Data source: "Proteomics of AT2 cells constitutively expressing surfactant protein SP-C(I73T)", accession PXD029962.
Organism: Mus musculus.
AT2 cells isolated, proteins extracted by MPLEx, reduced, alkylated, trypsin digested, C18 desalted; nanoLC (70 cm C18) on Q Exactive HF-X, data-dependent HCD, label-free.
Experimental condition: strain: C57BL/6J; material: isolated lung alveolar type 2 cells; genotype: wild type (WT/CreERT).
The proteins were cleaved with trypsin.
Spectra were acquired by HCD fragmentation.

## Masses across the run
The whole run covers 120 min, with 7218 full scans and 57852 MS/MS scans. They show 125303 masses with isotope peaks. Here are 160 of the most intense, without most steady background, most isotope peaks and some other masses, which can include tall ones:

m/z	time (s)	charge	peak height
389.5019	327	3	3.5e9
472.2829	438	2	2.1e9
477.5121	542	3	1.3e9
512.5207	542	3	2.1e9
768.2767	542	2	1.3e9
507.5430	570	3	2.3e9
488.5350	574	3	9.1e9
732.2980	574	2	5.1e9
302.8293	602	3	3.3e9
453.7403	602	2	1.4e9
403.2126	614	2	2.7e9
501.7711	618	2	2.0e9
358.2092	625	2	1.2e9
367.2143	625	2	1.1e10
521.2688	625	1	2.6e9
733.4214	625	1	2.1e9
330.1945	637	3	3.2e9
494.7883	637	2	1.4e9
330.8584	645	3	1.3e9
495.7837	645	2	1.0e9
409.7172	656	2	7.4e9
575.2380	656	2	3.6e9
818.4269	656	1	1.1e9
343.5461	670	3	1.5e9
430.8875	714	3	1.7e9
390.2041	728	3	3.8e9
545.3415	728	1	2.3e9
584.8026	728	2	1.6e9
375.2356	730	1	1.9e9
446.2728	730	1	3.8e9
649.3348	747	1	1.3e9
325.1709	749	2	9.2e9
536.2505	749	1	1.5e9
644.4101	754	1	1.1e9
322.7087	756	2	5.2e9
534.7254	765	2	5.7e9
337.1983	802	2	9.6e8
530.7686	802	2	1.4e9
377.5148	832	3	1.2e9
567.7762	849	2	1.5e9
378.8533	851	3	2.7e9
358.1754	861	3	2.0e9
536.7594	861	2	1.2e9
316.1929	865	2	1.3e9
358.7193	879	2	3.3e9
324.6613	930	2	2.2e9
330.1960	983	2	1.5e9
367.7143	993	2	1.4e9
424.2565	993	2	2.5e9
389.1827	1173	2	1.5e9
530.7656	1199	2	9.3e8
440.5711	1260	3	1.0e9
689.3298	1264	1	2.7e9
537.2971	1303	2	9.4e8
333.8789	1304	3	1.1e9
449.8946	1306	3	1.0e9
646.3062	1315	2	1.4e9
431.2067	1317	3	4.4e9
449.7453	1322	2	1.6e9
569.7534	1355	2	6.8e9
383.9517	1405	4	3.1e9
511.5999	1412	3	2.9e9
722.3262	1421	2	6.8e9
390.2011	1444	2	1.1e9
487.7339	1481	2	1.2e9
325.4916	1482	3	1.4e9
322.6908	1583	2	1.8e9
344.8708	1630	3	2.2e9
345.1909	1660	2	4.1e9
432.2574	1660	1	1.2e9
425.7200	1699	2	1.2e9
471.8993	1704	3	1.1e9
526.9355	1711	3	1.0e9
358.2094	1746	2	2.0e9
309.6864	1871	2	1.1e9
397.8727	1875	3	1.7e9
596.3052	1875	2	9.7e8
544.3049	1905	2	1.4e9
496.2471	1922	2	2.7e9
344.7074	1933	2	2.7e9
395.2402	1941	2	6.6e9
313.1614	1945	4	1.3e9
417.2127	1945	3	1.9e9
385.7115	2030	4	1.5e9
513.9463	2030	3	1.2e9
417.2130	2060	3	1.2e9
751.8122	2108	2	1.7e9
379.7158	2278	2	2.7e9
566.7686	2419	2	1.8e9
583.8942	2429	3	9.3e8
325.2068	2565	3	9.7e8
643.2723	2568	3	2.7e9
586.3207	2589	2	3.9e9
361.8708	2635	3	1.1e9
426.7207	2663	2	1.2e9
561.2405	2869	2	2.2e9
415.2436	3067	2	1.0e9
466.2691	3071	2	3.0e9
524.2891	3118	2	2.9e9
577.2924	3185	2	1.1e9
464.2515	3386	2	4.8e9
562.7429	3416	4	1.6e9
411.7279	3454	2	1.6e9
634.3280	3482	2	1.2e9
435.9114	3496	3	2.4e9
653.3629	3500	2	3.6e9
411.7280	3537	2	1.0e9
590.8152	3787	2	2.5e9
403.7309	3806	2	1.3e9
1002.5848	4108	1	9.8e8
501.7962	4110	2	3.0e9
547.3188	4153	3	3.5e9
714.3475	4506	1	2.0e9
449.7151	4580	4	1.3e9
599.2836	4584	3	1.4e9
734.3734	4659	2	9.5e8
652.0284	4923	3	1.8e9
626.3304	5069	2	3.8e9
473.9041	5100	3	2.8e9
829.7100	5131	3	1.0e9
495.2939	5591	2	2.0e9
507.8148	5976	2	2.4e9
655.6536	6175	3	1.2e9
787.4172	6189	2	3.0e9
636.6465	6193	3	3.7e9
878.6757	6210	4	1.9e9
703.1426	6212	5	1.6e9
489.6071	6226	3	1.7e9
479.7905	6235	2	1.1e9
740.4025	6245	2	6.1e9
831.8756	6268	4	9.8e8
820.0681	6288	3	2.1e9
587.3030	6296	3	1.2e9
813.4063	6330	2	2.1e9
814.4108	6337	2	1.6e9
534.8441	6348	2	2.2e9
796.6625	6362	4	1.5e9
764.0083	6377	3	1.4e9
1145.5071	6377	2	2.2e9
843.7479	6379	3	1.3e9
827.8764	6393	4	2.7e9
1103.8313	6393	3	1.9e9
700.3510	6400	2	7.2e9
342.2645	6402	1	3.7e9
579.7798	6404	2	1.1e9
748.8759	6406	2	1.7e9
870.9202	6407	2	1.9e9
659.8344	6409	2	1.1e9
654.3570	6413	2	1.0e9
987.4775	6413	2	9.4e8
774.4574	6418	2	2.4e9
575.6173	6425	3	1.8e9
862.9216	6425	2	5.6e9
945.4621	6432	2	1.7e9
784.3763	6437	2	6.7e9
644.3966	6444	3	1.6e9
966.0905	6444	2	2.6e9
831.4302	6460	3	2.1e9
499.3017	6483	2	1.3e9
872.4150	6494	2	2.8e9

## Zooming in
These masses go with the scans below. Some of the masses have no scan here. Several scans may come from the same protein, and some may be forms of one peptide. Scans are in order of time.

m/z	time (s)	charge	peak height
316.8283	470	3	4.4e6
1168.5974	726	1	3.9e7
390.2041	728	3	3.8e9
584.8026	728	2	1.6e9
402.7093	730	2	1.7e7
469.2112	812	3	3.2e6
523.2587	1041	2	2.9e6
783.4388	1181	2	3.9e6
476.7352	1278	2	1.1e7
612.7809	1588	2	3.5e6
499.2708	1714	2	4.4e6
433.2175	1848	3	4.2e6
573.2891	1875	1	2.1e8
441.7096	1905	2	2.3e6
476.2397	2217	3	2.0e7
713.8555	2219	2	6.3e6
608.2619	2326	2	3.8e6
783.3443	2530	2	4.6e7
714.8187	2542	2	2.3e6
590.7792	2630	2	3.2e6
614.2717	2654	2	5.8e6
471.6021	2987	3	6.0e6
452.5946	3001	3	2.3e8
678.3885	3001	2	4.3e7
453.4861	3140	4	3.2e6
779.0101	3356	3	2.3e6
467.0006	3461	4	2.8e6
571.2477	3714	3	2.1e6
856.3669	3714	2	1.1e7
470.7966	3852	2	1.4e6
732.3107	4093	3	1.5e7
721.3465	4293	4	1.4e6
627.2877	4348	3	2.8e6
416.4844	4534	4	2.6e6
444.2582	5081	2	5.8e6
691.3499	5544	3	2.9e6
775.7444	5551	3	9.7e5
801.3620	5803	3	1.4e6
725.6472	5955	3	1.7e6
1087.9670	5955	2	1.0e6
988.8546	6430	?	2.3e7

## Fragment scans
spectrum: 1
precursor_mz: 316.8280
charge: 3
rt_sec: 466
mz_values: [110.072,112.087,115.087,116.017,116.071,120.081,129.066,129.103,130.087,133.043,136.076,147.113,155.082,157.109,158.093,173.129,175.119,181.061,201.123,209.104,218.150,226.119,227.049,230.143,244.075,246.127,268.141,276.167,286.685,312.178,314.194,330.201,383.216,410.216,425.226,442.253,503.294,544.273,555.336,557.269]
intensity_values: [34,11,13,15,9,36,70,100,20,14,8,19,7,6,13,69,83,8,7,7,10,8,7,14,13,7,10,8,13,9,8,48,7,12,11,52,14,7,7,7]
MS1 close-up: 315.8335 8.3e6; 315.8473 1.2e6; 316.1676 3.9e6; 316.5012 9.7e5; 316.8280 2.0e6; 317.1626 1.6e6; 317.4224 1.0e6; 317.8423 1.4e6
Best match: EC(+57.02)SIQRR
Confidence: 0.99
Interpreted peaks:
112.087 → immonium R-NH3
133.043 → immonium C(cam)
157.109 → y1-H2O
158.093 → y1-NH3
175.119 → y1
230.143 → y3^2+
286.685 → y4^2+
314.194 → y2-NH3
330.201 → y5^2+
410.216 → y6^2+
442.253 → y3-NH3
555.336 → y4-NH3

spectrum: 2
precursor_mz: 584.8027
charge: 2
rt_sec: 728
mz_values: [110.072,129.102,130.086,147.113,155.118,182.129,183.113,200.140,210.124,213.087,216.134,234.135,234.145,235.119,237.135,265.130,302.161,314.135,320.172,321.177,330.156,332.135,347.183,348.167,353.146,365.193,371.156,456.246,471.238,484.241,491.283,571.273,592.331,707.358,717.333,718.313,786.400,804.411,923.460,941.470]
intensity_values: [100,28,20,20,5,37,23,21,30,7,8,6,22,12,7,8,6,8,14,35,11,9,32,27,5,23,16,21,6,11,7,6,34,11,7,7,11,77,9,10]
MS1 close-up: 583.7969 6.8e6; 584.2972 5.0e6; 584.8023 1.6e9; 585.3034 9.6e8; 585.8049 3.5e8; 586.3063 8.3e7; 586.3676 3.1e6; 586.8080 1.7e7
Best match: QVHPDTGISSK
Confidence: 0.99
Interpreted peaks:
110.072 → immonium H
129.102 → y1-H2O
130.086 → y1-NH3
147.113 → y1
200.140 → a2
210.124 → b2-H2O
213.087 → int PD
216.134 → y2-H2O
234.145 → y2
235.119 → int HP
237.135 → int VH
314.135 → int PDT
321.177 → y3
347.183 → b3-H2O
348.167 → b3-NH3
365.193 → b3
371.156 → int PDTG
471.238 → y9^2+
484.241 → int PDTGI
491.283 → y5
571.273 → int PDTGIS
592.331 → y6
707.358 → y7
717.333 → b7-H2O
718.313 → b7-NH3
786.400 → y8-H2O
804.411 → y8
923.460 → y9-H2O
941.470 → y9

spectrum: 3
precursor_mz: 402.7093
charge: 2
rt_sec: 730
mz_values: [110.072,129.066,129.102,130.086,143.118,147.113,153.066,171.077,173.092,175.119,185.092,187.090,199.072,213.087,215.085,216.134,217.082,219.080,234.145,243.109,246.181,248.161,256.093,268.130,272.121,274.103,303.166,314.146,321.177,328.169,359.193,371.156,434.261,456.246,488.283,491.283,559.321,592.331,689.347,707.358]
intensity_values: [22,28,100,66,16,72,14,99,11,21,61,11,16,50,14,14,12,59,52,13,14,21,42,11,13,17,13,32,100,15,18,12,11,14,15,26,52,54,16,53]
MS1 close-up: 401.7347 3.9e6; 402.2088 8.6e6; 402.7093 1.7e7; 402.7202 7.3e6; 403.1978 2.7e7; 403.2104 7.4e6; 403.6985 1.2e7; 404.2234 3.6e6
Against scan 2, the neutral mass is about 364.19 Da lighter. Shared peaks include scan 2's y1, y2, y3, y5, y6 and y7.
Best match: PDTGISSK
Confidence: 0.99
Interpreted peaks:
129.102 → y1-H2O
130.086 → y1-NH3
147.113 → y1
185.092 → a2
199.072 → int DT-H2O
213.087 → b2
216.134 → y2-H2O
217.082 → int DT
234.145 → y2
256.093 → int DTG-H2O
274.103 → int DTG
303.166 → y3-H2O
321.177 → y3
359.193 → int TGIS
371.156 → b4
434.261 → y4
491.283 → y5
592.331 → y6
689.347 → y7-H2O
707.358 → y7

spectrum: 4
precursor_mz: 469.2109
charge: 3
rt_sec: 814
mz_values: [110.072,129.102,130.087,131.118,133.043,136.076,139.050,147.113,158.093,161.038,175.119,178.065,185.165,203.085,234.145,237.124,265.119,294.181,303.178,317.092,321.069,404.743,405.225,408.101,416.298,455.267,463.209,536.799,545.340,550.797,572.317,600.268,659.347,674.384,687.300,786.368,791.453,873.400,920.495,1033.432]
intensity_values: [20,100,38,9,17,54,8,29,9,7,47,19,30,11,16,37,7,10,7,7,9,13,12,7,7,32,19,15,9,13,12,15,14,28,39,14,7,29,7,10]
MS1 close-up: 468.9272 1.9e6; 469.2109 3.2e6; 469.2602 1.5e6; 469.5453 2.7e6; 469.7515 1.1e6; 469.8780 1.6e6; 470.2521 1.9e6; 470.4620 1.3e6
Best match: VLC(+57.02)C(+57.02)SVSHC(+57.02)QR
Confidence: 0.99
Interpreted peaks:
110.072 → immonium H
133.043 → immonium C(cam)
158.093 → y1-NH3
175.119 → y1
185.165 → a2
303.178 → y2
408.101 → int C(+57.02)C(+57.02)S
463.209 → y3
600.268 → y4
687.300 → y5
786.368 → y6
873.400 → y7
1033.432 → y8

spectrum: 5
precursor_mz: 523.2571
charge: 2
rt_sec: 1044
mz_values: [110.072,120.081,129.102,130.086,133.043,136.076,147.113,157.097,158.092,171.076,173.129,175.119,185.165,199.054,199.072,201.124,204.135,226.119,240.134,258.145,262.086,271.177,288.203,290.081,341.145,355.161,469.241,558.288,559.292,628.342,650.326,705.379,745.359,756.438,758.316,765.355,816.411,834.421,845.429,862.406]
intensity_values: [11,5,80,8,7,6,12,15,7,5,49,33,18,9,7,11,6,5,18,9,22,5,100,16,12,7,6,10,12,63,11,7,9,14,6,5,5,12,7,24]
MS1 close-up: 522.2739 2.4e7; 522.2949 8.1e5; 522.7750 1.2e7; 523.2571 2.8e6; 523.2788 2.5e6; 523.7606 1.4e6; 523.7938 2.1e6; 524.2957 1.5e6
Best match: C(+57.02)EKPQDIR
Confidence: 0.90
Interpreted peaks:
133.043 → a1
158.092 → y1-NH3
175.119 → y1
226.119 → int PQ
240.134 → int EK-H2O
258.145 → int EK
262.086 → a2
271.177 → y2-NH3
288.203 → y2
290.081 → b2
341.145 → int PQD
469.241 → int KPQD
628.342 → y5
756.438 → y6
758.316 → b6

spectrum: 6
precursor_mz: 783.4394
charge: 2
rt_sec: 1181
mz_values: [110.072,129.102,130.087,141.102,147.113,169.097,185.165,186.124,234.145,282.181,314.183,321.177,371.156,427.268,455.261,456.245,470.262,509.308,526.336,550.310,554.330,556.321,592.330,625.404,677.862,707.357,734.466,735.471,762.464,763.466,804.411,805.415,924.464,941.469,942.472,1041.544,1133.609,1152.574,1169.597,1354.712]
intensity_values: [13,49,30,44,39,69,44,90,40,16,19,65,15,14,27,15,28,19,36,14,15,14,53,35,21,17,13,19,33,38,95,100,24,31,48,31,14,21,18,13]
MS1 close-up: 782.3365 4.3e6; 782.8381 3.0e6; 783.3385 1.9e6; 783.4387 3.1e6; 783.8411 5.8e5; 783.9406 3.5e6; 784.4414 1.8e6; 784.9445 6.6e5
Against scan 2, the neutral mass is about 397.27 Da heavier. Recurring here: scan 2's y1, y2, y3, y6, y7, y8 and y9. Shifted by that mass: scan 2's b3 to 762.464 (b6 here).
Best match: (+57.02)-VLKQVHPDTGISSK
Confidence: 0.50
Other candidates: VLK(+57.02)QVHPDTGISSK (0.20)
Interpreted peaks under the best match:
110.072 → immonium H
129.102 → a1
130.087 → y1-NH3
147.113 → y1
234.145 → y2
321.177 → y3
371.156 → int PDTG
509.308 → b4-NH3
526.336 → b4
592.330 → y6
625.404 → b5
707.357 → y7
734.466 → a6
762.464 → b6
804.411 → y8
941.469 → y9

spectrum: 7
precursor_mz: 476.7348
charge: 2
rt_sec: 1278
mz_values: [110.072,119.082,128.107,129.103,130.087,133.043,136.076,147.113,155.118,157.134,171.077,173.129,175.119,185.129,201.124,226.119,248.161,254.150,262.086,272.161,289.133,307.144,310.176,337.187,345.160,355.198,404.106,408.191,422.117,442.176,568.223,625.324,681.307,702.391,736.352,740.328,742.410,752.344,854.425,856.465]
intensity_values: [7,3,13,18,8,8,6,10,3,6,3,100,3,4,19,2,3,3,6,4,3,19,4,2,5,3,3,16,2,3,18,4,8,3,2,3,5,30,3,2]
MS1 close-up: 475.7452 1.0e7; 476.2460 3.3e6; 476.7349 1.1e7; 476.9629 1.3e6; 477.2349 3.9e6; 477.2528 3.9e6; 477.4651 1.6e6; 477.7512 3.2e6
Best match: TVALC(+57.02)TC(+57.02)K
Confidence: 0.99
Interpreted peaks:
129.103 → y1-H2O
130.087 → y1-NH3
133.043 → immonium C(cam)
147.113 → y1
157.134 → int AL-CO
173.129 → a2
185.129 → int AL
201.124 → b2
254.150 → b3-H2O
262.086 → int C(+57.02)T
272.161 → b3
289.133 → y2-H2O
307.144 → y2
345.160 → int ALC(+57.02)
404.106 → int C(+57.02)TC(+57.02)-H2O
408.191 → y3
422.117 → int C(+57.02)TC(+57.02)
568.223 → y4
681.307 → y5
752.344 → y6

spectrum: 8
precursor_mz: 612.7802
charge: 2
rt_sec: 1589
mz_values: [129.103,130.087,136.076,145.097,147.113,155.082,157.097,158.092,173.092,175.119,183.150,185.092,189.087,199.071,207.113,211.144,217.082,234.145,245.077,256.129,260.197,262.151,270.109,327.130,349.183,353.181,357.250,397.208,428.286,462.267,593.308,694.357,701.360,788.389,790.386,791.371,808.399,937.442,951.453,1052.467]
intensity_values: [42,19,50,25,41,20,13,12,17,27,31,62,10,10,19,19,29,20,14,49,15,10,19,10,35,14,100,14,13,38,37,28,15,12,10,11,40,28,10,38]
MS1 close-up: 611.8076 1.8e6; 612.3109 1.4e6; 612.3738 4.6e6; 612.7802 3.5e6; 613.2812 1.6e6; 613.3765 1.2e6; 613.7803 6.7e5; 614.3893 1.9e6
Best match: ATDENTMLSSR
Confidence: 0.99
Interpreted peaks:
145.097 → a2
155.082 → b2-H2O
158.092 → y1-NH3
173.092 → b2
175.119 → y1
262.151 → y2
270.109 → b3-H2O
349.183 → y3
462.267 → y4
593.308 → y5
694.357 → y6
790.386 → y7-H2O
791.371 → y7-NH3
808.399 → y7
937.442 → y8
1052.467 → y9

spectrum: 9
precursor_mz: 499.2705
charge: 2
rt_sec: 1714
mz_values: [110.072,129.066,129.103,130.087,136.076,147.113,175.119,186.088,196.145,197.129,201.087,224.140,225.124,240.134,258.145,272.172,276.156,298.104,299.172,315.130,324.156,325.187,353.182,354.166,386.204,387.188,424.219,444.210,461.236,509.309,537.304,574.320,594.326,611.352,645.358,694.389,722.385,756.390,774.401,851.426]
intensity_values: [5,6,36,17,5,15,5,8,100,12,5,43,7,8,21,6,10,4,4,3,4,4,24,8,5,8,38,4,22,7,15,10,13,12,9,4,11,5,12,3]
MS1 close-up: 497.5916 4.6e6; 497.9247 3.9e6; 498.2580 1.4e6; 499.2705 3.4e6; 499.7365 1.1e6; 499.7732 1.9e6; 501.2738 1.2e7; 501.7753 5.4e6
Best match: QLE(-18.01)ALGQEK
Confidence: 0.75
Interpreted peaks:
129.103 → y1-H2O
130.087 → y1-NH3
147.113 → y1
186.088 → int GQ
224.140 → b2-H2O
225.124 → b2-NH3
258.145 → y2-H2O
276.156 → y2
299.172 → int LGQ
315.130 → int GQE
325.187 → a3
353.182 → b3
386.204 → y3-H2O
387.188 → y3-NH3
424.219 → b4
444.210 → y4-NH3
461.236 → y4
509.309 → a5
537.304 → b5
574.320 → y5
594.326 → b6
645.358 → y6
694.389 → a7
722.385 → b7
756.390 → y7
851.426 → b8

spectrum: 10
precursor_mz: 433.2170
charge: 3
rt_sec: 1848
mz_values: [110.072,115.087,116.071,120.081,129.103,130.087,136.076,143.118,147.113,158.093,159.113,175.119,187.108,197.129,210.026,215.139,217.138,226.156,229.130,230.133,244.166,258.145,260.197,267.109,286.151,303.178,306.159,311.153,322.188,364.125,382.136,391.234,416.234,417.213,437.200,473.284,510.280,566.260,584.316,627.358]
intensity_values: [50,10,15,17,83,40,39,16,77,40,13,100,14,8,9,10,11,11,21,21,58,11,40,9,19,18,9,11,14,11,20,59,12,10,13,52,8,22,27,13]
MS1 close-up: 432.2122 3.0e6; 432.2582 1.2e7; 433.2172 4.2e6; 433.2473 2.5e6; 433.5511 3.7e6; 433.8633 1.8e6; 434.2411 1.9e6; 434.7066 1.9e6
Best match: ALHEDMQGLQR
Confidence: 0.99
Interpreted peaks:
110.072 → immonium H
158.093 → y1-NH3
175.119 → y1
286.151 → y2-NH3
303.178 → y2
322.188 → b3
364.125 → int HED-H2O
382.136 → int HED
473.284 → y4
566.260 → b5
584.316 → y5-NH3

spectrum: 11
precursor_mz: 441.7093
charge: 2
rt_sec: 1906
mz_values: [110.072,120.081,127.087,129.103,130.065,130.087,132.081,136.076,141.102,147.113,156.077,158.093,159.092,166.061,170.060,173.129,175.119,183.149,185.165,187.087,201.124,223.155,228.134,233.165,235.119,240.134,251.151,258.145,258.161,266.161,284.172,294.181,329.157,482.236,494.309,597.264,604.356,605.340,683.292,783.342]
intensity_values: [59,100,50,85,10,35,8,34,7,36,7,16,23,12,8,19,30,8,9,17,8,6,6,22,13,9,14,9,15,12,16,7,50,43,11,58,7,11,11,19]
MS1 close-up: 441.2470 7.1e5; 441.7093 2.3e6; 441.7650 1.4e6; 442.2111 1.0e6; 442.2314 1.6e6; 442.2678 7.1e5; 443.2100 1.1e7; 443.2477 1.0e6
Best match: VWDSYGR
Confidence: 0.99
Interpreted peaks:
136.076 → immonium Y
158.093 → y1-NH3
159.092 → immonium W
175.119 → y1
258.161 → a2
482.236 → y4
597.264 → y5
783.342 → y6

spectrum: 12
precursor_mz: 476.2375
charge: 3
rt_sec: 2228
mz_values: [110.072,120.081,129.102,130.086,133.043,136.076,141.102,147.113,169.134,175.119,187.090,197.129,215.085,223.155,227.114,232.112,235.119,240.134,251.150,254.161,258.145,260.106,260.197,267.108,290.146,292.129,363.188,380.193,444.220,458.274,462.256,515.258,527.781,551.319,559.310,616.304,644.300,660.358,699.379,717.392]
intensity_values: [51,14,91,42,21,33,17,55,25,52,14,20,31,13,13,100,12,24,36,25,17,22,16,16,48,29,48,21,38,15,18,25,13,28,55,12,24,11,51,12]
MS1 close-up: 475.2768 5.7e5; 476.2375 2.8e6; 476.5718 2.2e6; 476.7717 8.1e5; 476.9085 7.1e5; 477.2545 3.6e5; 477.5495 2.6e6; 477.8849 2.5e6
Best match: SRAEAETMYQIK
Confidence: 0.99
Interpreted peaks:
129.102 → y1-H2O
130.086 → y1-NH3
136.076 → immonium Y
147.113 → y1
227.114 → b2-NH3
260.197 → y2
444.220 → b4
515.258 → b5
551.319 → y4
616.304 → a6
644.300 → b6

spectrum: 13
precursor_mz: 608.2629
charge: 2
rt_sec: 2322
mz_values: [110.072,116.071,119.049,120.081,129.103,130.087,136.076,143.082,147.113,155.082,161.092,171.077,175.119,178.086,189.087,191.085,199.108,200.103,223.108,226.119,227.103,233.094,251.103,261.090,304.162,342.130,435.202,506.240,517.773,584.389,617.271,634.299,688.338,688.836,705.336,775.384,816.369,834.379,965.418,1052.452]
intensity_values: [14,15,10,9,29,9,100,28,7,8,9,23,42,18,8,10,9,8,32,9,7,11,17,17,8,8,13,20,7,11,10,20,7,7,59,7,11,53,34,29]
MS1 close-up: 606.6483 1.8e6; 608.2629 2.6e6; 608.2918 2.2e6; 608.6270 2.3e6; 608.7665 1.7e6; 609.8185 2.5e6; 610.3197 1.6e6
Best match: YSMEAQAMER
Confidence: 0.99
Interpreted peaks:
136.076 → immonium Y
175.119 → y1
200.103 → int AQ
223.108 → a2
233.094 → b2-H2O
251.103 → b2
261.090 → int ME
304.162 → y2
435.202 → y3
506.240 → y4
617.271 → y5-NH3
634.299 → y5
705.336 → y6
816.369 → y7-H2O
834.379 → y7
965.418 → y8
1052.452 → y9

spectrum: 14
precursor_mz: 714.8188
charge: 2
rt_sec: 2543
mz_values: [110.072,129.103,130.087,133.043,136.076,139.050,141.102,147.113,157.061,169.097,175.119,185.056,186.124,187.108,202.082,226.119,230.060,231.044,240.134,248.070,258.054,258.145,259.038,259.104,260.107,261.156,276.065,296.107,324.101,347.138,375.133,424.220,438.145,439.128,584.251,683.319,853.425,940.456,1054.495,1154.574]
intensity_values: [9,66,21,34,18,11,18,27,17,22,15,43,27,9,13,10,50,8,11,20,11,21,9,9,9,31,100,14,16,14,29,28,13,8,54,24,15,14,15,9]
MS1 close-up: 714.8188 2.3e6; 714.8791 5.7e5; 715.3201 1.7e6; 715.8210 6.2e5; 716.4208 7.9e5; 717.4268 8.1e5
Best match: C(+57.02)DVNSGLVC(+57.02)YNK
Confidence: 0.99
Interpreted peaks:
129.103 → y1-H2O
130.087 → y1-NH3
133.043 → a1
136.076 → immonium Y
147.113 → y1
202.082 → int NS
240.134 → int SGL-H2O
248.070 → a2
258.054 → b2-H2O
258.145 → int SGL
259.104 → int NSG
260.107 → int VC(+57.02)
261.156 → y2
276.065 → b2
296.107 → int C(+57.02)Y-CO
324.101 → int C(+57.02)Y
347.138 → a3
375.133 → b3
424.220 → y3
438.145 → int C(+57.02)YN
584.251 → y4
683.319 → y5
853.425 → y7
940.456 → y8
1054.495 → y9

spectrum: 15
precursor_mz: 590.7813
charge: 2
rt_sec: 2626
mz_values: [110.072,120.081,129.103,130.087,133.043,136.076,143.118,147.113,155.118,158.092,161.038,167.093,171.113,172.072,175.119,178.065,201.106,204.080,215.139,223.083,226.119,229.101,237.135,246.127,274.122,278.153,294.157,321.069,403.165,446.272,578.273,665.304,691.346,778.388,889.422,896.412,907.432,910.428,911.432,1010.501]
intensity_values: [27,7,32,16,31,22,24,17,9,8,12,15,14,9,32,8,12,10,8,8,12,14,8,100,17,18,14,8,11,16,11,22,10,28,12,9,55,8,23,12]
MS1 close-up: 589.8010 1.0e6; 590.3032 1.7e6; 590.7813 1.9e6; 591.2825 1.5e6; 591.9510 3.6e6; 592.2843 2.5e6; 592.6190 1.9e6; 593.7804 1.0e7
Best match: C(+57.02)IELSC(+57.02)GSVR
Confidence: 0.90
Interpreted peaks:
133.043 → a1
158.092 → y1-NH3
175.119 → y1
246.127 → a2
274.122 → b2
403.165 → b3
578.273 → y5
665.304 → y6
778.388 → y7
889.422 → y8-H2O
907.432 → y8

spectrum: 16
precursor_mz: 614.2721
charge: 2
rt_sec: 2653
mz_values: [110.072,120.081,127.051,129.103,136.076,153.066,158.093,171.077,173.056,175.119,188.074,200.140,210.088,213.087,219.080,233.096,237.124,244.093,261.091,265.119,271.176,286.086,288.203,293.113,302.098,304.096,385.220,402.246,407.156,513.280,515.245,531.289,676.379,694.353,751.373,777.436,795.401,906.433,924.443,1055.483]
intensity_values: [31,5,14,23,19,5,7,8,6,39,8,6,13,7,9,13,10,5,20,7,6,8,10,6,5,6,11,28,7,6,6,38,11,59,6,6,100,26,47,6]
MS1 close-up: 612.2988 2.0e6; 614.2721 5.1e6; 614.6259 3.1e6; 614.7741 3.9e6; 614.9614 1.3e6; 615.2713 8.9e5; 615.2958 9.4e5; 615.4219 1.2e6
Best match: GDMETYENIR
Confidence: 0.99
Interpreted peaks:
136.076 → immonium Y
158.093 → y1-NH3
173.056 → b2
175.119 → y1
233.096 → int ME-CO
237.124 → int TY-CO
244.093 → int EN
261.091 → int ME
265.119 → int TY
271.176 → y2-NH3
286.086 → b3-H2O
288.203 → y2
293.113 → int YE
304.096 → b3
385.220 → y3-NH3
402.246 → y3
407.156 → int YEN
513.280 → y4-H2O
531.289 → y4
694.353 → y5
795.401 → y6
906.433 → y7-H2O
924.443 → y7
1055.483 → y8

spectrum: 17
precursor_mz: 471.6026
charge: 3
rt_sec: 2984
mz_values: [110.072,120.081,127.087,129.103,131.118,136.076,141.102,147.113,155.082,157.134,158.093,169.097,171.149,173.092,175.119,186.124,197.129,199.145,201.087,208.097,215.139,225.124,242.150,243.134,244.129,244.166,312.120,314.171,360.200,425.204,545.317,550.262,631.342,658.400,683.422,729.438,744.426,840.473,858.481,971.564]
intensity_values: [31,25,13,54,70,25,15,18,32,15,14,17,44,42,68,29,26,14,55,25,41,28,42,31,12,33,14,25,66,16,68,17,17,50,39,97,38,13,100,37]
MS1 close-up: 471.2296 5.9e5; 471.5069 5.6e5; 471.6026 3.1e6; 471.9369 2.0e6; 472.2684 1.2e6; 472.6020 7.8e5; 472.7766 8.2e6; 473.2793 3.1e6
Best match: LQAEIEALK(+57.02)GQR
Confidence: 0.75
Interpreted peaks:
158.093 → y1-NH3
173.092 → int AE-CO
175.119 → y1
201.087 → int AE
215.139 → int EI-CO
225.124 → b2-NH3
242.150 → b2
243.134 → int EI
314.171 → int AEI
360.200 → y3
425.204 → b4-NH3
545.317 → y4
658.400 → y5
729.438 → y6
840.473 → y7-H2O
858.481 → y7
971.564 → y8

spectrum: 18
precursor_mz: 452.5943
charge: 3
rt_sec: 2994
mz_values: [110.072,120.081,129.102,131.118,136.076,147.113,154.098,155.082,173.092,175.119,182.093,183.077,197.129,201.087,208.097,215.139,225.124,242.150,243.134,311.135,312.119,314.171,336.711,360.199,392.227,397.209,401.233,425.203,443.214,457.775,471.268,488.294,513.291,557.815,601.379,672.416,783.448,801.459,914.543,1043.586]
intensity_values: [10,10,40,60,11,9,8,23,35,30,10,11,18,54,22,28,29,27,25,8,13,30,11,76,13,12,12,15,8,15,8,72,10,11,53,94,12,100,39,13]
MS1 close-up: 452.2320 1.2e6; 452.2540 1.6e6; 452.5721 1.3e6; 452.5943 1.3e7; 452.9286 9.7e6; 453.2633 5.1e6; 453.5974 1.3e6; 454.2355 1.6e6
Best match: LQAEIEALKGQR
Confidence: 0.99
Interpreted peaks:
173.092 → int AE-CO
175.119 → y1
183.077 → int AE-H2O
201.087 → int AE
215.139 → int EI-CO
225.124 → b2-NH3
242.150 → b2
243.134 → int EI
314.171 → int AEI
336.711 → y6^2+
360.199 → y3
392.227 → y7-H2O^2+
401.233 → y7^2+
425.203 → b4-NH3
443.214 → int AEIE
457.775 → y8^2+
471.268 → y4-NH3
488.294 → y4
513.291 → y9-H2O^2+
557.815 → y10^2+
601.379 → y5
672.416 → y6
783.448 → y7-H2O
801.459 → y7
914.543 → y8
1043.586 → y9

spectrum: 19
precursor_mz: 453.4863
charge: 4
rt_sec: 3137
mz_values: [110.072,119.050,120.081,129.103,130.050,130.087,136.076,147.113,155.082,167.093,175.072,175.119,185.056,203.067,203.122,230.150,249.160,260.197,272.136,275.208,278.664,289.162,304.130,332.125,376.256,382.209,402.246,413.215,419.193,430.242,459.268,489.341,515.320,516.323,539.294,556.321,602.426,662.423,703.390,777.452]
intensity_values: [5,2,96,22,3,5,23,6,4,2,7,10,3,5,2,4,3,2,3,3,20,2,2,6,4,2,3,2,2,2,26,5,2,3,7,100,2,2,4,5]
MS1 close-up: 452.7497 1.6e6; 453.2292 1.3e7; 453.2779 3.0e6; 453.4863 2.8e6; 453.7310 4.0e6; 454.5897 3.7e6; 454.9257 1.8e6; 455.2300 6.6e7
Best match: LYNVHGDC(+57.02)SYILTKK
Confidence: 0.90
Interpreted peaks:
110.072 → immonium H
129.103 → y1-H2O
130.087 → y1-NH3
136.076 → immonium Y
147.113 → y1
249.160 → a2
275.208 → y2
376.256 → y3
489.341 → y4
602.426 → y5

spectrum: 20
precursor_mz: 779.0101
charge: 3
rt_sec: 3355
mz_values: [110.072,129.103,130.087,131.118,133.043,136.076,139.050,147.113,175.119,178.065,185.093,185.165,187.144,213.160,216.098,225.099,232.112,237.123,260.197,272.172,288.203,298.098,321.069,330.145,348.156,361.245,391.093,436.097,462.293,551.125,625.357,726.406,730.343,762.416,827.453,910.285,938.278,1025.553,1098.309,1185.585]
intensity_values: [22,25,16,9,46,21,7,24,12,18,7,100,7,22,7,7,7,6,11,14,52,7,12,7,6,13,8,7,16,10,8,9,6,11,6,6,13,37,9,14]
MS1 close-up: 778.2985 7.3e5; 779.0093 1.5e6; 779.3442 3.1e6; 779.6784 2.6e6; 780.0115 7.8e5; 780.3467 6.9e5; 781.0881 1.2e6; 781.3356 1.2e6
Best match: VLC(+57.02)C(+57.02)DDYSHC(+57.02)PTTTYTTIK
Confidence: 0.99
Interpreted peaks:
110.072 → immonium H
129.103 → y1-H2O
130.087 → y1-NH3
133.043 → immonium C(cam)
136.076 → immonium Y
147.113 → y1
185.165 → a2
213.160 → b2
225.099 → int SH
260.197 → y2
298.098 → int HC(+57.02)
321.069 → int C(+57.02)C(+57.02)
361.245 → y3
391.093 → int C(+57.02)DD
436.097 → int C(+57.02)C(+57.02)D
462.293 → y4
551.125 → int C(+57.02)C(+57.02)DD
625.357 → y5
726.406 → y6
827.453 → y7
1025.553 → y9
1185.585 → y10

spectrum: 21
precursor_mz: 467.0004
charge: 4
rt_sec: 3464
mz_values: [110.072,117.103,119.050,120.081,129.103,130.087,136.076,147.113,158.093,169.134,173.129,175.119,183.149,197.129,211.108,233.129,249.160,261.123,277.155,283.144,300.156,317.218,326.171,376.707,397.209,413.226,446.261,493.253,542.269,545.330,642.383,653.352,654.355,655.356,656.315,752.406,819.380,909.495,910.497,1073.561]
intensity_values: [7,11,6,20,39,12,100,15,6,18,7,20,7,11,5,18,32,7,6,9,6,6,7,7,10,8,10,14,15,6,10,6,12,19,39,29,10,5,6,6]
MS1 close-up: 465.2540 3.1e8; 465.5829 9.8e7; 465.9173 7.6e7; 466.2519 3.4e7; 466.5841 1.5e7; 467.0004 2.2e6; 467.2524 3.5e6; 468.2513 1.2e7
Best match: DGKEVTPVSSIPIETHR
Confidence: 0.90
Interpreted peaks:
110.072 → immonium H
158.093 → y1-NH3
175.119 → y1
376.707 → y6^2+
413.226 → y3
542.269 → y4
653.352 → b13-H2O^2+
655.356 → y5
752.406 → y6

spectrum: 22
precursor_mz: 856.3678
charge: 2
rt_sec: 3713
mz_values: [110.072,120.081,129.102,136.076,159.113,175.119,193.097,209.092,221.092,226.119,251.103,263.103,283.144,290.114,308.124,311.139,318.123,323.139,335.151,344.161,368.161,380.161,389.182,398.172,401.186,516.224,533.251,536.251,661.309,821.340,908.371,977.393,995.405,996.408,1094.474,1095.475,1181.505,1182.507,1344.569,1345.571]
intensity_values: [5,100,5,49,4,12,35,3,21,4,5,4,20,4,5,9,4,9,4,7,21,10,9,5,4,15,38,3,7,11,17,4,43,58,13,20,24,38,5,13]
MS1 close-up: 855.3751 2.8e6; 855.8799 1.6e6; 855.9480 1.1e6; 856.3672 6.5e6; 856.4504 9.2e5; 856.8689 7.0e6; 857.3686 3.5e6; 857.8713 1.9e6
Best match: GYFYSVSSC(+57.02)QPTC(+57.02)R
Confidence: 0.99
Interpreted peaks:
120.081 → immonium F
136.076 → immonium Y
175.119 → y1
193.097 → a2
221.092 → b2
226.119 → int QP
251.103 → int YS
283.144 → int YF-CO
311.139 → int YF
318.123 → y2-NH3
335.151 → y2
368.161 → b3
380.161 → int FYS-H2O
398.172 → int FYS
516.224 → y4-NH3
533.251 → y4
661.309 → y5
821.340 → y6
908.371 → y7
977.393 → y8-H2O
995.405 → y8
1094.474 → y9
1181.505 → y10
1344.569 → y11

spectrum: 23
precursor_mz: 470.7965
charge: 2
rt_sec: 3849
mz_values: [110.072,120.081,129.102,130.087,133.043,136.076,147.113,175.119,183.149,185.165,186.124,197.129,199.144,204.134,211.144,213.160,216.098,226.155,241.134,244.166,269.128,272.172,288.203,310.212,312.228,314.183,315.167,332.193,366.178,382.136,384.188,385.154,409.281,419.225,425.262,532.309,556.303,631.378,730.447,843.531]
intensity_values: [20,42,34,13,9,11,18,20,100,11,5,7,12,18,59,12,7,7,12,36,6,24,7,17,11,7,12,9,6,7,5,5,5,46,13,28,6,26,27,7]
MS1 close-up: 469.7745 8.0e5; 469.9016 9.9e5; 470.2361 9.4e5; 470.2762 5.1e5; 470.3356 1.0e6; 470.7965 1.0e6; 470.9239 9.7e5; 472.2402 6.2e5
Best match: PLVVISQGK
Confidence: 0.99
Interpreted peaks:
129.102 → y1-H2O
130.087 → y1-NH3
147.113 → y1
183.149 → a2
185.165 → int LV-CO
186.124 → y2-H2O
199.144 → int VV
204.134 → y2
211.144 → b2
213.160 → int LV
216.098 → int SQ
310.212 → b3
312.228 → int LVV
314.183 → y3-H2O
315.167 → y3-NH3
332.193 → y3
409.281 → b4
419.225 → y4
532.309 → y5
631.378 → y6
730.447 → y7
843.531 → y8

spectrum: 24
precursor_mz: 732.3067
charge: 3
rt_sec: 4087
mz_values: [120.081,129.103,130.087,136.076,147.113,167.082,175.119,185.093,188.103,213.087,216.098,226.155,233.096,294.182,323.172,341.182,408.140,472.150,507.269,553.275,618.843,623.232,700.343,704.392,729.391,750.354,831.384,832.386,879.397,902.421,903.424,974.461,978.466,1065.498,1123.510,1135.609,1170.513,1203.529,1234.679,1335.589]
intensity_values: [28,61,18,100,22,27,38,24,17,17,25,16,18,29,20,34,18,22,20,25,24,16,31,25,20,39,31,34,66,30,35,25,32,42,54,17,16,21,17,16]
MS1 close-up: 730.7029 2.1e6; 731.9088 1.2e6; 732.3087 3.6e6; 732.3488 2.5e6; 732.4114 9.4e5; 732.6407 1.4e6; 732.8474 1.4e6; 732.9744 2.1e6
Best match: NTYEDPC(+57.02)SYSVENENFAR
Confidence: 0.90
Interpreted peaks:
120.081 → immonium F
136.076 → immonium Y
175.119 → y1
188.103 → a2
216.098 → b2
408.140 → int YED
507.269 → y4
623.232 → b5
750.354 → y6
879.397 → y7
978.466 → y8
1065.498 → y9
Another precursor seems to contribute: EMNDAAMFYTNR, charge 2, m/z 731.81; its peaks: y4 553.275, y5 700.343, y6 831.384, y7 902.421

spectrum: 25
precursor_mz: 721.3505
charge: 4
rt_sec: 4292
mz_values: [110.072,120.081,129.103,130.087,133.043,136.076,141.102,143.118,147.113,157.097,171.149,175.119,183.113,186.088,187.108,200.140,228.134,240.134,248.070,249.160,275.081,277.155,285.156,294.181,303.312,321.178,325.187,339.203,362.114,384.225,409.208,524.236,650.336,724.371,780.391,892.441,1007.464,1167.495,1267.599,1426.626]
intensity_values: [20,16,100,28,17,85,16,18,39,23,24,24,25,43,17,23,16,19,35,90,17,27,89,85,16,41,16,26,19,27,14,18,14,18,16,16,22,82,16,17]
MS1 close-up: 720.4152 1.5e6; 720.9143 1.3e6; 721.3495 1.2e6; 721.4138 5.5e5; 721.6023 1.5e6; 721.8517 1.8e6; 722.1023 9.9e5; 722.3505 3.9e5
Best match: VGQVVSC(+57.02)NLETGLVC(+57.02)KNEDQKDDFK
Confidence: 0.90
Interpreted peaks:
120.081 → immonium F
129.103 → a2
130.087 → y1-NH3
133.043 → immonium C(cam)
147.113 → y1
157.097 → b2
277.155 → y2-NH3
285.156 → b3
294.181 → y2
362.114 → int SC(+57.02)N
384.225 → b4
409.208 → y3
524.236 → y4
780.391 → y6
1426.626 → y11

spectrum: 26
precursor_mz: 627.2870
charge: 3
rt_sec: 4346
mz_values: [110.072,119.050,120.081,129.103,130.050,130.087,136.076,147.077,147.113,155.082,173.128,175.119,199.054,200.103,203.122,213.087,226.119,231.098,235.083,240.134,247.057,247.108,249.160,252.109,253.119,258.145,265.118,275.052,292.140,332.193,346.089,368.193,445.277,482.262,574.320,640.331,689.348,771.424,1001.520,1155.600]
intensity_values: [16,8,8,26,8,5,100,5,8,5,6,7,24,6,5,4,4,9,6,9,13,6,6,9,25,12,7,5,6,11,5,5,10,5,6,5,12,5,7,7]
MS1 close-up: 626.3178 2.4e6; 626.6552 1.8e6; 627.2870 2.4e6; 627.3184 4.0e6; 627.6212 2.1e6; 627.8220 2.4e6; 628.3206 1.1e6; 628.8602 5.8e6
Best match: C(+39.99)MAQNHPGVNVDELGQK
Confidence: 0.75
Interpreted peaks:
110.072 → immonium H
129.103 → y1-H2O
130.087 → y1-NH3
147.113 → y1
247.057 → a2
258.145 → y2-NH3
275.052 → b2
292.140 → int HPG
332.193 → y3
346.089 → b3
368.193 → int PGVN
445.277 → y4
574.320 → y5
689.348 → y6
1001.520 → y9
1155.600 → y11

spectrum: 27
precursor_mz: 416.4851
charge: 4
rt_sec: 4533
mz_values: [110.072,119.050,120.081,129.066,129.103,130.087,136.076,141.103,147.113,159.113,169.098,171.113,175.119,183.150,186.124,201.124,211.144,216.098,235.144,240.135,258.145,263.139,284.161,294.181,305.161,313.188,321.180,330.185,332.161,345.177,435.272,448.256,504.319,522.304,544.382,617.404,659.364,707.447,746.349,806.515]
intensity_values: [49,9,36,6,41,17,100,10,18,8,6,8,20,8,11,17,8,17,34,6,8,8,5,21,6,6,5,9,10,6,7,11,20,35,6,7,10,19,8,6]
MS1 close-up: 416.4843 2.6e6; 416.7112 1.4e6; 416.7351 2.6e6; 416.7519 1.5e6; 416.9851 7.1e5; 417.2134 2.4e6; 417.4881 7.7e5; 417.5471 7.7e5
Best match: KESYSVYVYK(+57.02)VLK
Confidence: 0.70
Interpreted peaks:
129.103 → y1-H2O
130.087 → y1-NH3
136.076 → immonium Y
147.113 → y1
240.135 → b2-H2O
258.145 → b2
345.177 → b3
448.256 → int VYK(+57.02)
544.382 → y4
707.447 → y5
806.515 → y6

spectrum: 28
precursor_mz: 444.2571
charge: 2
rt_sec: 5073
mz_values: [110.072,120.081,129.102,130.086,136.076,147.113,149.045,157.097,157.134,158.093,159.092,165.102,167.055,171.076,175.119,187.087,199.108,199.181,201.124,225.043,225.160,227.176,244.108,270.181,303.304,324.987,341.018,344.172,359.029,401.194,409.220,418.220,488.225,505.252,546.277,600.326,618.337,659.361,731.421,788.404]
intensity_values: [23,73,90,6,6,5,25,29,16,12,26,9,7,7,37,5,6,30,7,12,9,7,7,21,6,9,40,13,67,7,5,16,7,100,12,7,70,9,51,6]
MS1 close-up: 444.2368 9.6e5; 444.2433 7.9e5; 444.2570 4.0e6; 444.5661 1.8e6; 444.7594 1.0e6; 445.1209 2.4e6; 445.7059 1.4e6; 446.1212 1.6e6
Best match: GVLLSGWR
Confidence: 0.90
Interpreted peaks:
129.102 → a2
157.097 → b2
158.093 → y1-NH3
159.092 → immonium W
175.119 → y1
199.181 → int LL-CO
201.124 → int LS
227.176 → int LL
244.108 → int GW
270.181 → b3
344.172 → y2-NH3
401.194 → y3-NH3
418.220 → y3
488.225 → y4-NH3
505.252 → y4
600.326 → y5-H2O
618.337 → y5
731.421 → y6
Another precursor seems to contribute: LALDMEIHAYR, charge 3, m/z 444.57; its peaks: y3 409.220, y4 546.277, y5 659.361, y6 788.404

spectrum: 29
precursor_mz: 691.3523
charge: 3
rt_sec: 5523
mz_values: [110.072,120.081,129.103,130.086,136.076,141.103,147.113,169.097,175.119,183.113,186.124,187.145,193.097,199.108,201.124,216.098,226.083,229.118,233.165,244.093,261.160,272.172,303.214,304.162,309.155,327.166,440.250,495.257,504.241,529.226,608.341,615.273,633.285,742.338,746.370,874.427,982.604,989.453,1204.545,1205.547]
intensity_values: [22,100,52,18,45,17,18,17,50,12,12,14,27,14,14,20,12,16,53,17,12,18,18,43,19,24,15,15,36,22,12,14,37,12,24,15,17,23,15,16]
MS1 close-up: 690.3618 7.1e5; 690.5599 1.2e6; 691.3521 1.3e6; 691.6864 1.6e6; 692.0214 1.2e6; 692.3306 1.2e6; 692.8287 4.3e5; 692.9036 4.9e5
Best match: FLPAPTQLSQDQLEAEER
Confidence: 0.99
Interpreted peaks:
120.081 → immonium F
141.103 → int PA-CO
169.097 → int PA
175.119 → y1
183.113 → int LS-H2O
199.108 → int PT
201.124 → int LS
216.098 → int SQ
233.165 → a2
244.093 → int QD
261.160 → b2
304.162 → y2
309.155 → int PTQ-H2O
327.166 → int PTQ
440.250 → int PTQL
495.257 → int PAPTQ
504.241 → y4
608.341 → int PAPTQL
615.273 → y5-H2O
633.285 → y5
746.370 → y6
874.427 → y7
989.453 → y8
1204.545 → y10
1205.547 → y10 isotope

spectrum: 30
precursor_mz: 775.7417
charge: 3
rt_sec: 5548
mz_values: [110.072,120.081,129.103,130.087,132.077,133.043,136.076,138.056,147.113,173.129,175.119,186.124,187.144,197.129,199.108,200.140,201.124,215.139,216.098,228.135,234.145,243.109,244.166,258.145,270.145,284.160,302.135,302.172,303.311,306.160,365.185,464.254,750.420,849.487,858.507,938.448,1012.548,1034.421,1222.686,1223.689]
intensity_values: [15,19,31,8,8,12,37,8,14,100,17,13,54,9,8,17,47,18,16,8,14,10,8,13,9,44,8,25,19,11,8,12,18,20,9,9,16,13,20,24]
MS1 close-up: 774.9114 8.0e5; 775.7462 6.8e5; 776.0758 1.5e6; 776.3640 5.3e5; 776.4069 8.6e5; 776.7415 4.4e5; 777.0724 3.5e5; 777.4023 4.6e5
Best match: SITIANQTNC(+57.02)PLYVTK(+57.02)VMSK
Confidence: 0.75
Interpreted peaks:
129.103 → y1-H2O
130.087 → y1-NH3
133.043 → immonium C(cam)
136.076 → immonium Y
147.113 → y1
173.129 → a2
187.144 → int IT-CO
197.129 → int IT-H2O
201.124 → b2
215.139 → int IT
216.098 → int TN
234.145 → y2
243.109 → int NQ
284.160 → b3-H2O
302.172 → b3
365.185 → y3
464.254 → y4
750.420 → y6
849.487 → y7
1012.548 → y8
1222.686 → y10
1223.689 → y10 isotope

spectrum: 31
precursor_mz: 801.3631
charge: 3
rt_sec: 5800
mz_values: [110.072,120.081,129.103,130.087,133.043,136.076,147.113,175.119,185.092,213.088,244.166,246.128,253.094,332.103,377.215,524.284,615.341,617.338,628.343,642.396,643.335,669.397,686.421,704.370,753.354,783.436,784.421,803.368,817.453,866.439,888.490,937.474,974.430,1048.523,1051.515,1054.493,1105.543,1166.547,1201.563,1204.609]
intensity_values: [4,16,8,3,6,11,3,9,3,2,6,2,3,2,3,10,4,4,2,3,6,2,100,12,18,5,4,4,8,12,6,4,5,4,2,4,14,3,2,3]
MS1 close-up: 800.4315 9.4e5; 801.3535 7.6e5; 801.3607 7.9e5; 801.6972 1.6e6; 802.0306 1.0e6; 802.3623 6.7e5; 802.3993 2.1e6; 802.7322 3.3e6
Best match: GRVC(+57.02)GLC(+57.02)GNFDDNAINDFTTR
Confidence: 0.99
Interpreted peaks:
120.081 → immonium F
133.043 → immonium C(cam)
175.119 → y1
332.103 → int C(+57.02)GN
377.215 → y3
524.284 → y4
615.341 → a6
643.335 → b6
753.354 → y6
803.368 → b7
866.439 → y7
937.474 → y8
974.430 → b9
1051.515 → y9
1166.547 → y10

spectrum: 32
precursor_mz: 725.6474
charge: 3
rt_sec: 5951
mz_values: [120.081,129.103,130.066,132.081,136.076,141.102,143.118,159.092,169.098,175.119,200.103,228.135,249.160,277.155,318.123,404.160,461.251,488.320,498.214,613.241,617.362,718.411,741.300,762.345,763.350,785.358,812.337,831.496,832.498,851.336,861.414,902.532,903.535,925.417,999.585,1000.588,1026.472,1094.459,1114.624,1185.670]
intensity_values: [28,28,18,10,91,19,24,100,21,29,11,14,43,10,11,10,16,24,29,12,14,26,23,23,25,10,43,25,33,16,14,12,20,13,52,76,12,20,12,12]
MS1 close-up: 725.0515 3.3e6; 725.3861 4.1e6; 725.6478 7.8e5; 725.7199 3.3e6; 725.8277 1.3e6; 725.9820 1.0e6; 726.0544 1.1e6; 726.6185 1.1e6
Best match: YIFEGSC(+57.02)EYTLAQDYC(+57.02)R
Confidence: 0.99
Interpreted peaks:
120.081 → immonium F
136.076 → immonium Y
175.119 → y1
249.160 → a2
277.155 → b2
318.123 → y2-NH3
498.214 → y3
613.241 → y4
741.300 → y5
812.337 → y6
925.417 → y7
1026.472 → y8

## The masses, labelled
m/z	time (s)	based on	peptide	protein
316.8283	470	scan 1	EC(+57.02)SIQRR	Pcca
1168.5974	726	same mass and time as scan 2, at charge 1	QVHPDTGISSK	H2bc4 (or a close relative)
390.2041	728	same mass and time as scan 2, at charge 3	QVHPDTGISSK	H2bc4 (or a close relative)
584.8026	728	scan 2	QVHPDTGISSK	H2bc4 (or a close relative)
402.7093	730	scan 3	PDTGISSK	H2bc4 (or a close relative)
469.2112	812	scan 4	VLC(+57.02)C(+57.02)SVSHC(+57.02)QR	Muc5b
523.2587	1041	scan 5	C(+57.02)EKPQDIR	Muc5b
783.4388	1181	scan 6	(+57.02)-VLKQVHPDTGISSK (uncertain)	H2bc4 (or a close relative), if the peptide is right
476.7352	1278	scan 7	TVALC(+57.02)TC(+57.02)K	Cisd3
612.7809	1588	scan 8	ATDENTMLSSR	Muc5b
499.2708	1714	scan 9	QLE(-18.01)ALGQEK (uncertain)	Krt8 (or a close relative), if the peptide is right
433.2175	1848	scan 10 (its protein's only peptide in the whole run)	ALHEDMQGLQR	Smtnl2 (rests on one peptide)
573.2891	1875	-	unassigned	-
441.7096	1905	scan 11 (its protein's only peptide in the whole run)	VWDSYGR	Ift80 (rests on one peptide)
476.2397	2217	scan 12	SRAEAETMYQIK	Krt8 (or a close relative)
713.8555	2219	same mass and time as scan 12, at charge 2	SRAEAETMYQIK	Krt8 (or a close relative)
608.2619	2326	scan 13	YSMEAQAMER	Muc5b
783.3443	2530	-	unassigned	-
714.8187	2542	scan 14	C(+57.02)DVNSGLVC(+57.02)YNK	Muc5b
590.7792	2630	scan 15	C(+57.02)IELSC(+57.02)GSVR	Atp1a2
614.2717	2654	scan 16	GDMETYENIR	Muc5b
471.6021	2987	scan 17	LQAEIEALK(+57.02)GQR (uncertain)	Krt8 (or a close relative), if the peptide is right
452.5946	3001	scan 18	LQAEIEALKGQR	Krt8 (or a close relative)
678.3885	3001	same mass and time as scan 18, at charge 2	LQAEIEALKGQR	Krt8 (or a close relative)
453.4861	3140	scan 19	LYNVHGDC(+57.02)SYILTKK	Muc5b
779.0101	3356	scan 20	VLC(+57.02)C(+57.02)DDYSHC(+57.02)PTTTYTTIK	Muc5b
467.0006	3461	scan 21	DGKEVTPVSSIPIETHR	Atp13a1
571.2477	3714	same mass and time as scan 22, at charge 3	GYFYSVSSC(+57.02)QPTC(+57.02)R	Muc5b
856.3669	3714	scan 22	GYFYSVSSC(+57.02)QPTC(+57.02)R	Muc5b
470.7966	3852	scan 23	PLVVISQGK	Dpysl2 (or a close relative)
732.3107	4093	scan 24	NTYEDPC(+57.02)SYSVENENFAR	Muc5b
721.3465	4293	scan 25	VGQVVSC(+57.02)NLETGLVC(+57.02)KNEDQKDDFK	Muc5b
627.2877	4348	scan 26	C(+39.99)MAQNHPGVNVDELGQK (uncertain)	Muc5b, if the peptide is right
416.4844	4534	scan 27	KESYSVYVYK(+57.02)VLK (uncertain)	H2bc4 (or a close relative), if the peptide is right
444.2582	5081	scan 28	GVLLSGWR	Muc5b
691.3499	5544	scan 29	FLPAPTQLSQDQLEAEER	Snw1
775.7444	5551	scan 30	SITIANQTNC(+57.02)PLYVTK(+57.02)VMSK (uncertain)	Dpysl2, if the peptide is right
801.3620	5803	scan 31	GRVC(+57.02)GLC(+57.02)GNFDDNAINDFTTR	Muc5b
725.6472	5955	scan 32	YIFEGSC(+57.02)EYTLAQDYC(+57.02)R	Muc5b
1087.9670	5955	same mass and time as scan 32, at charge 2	YIFEGSC(+57.02)EYTLAQDYC(+57.02)R	Muc5b
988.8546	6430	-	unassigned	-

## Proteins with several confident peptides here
- Scans 2 and 3: 2 peptides of Histone H2B type 1-C/E/G (H2bc4, Q6ZWY9). These scans cover residues 48-58 of its 126 residues. Each could also come from a close relative. Scans 6 and 27 may belong here too.
- Scans 4, 5, 8, 13, 14, 16, 19, 20, 22, 24, 25, 28, 31 and 32: 14 peptides of Mucin-2 (Muc5b, E9Q5I3). These scans cover residues 444-458, 606-623, 681-688, 704-717, 915-931, 1026-1046, 1527-1537, 1607-1614, 2585-2595, 3126-3137, 3641-3650, 3678-3702, 3711-3729 and 4739-4748 of its 4800 residues. Scan 26 may belong here too.
- Scans 12 and 18: 2 peptides of Keratin, type II cytoskeletal 8 (Krt8, P11679). These scans cover residues 280-291 and 323-334 of its 490 residues. Scans 9 and 17 may belong here too.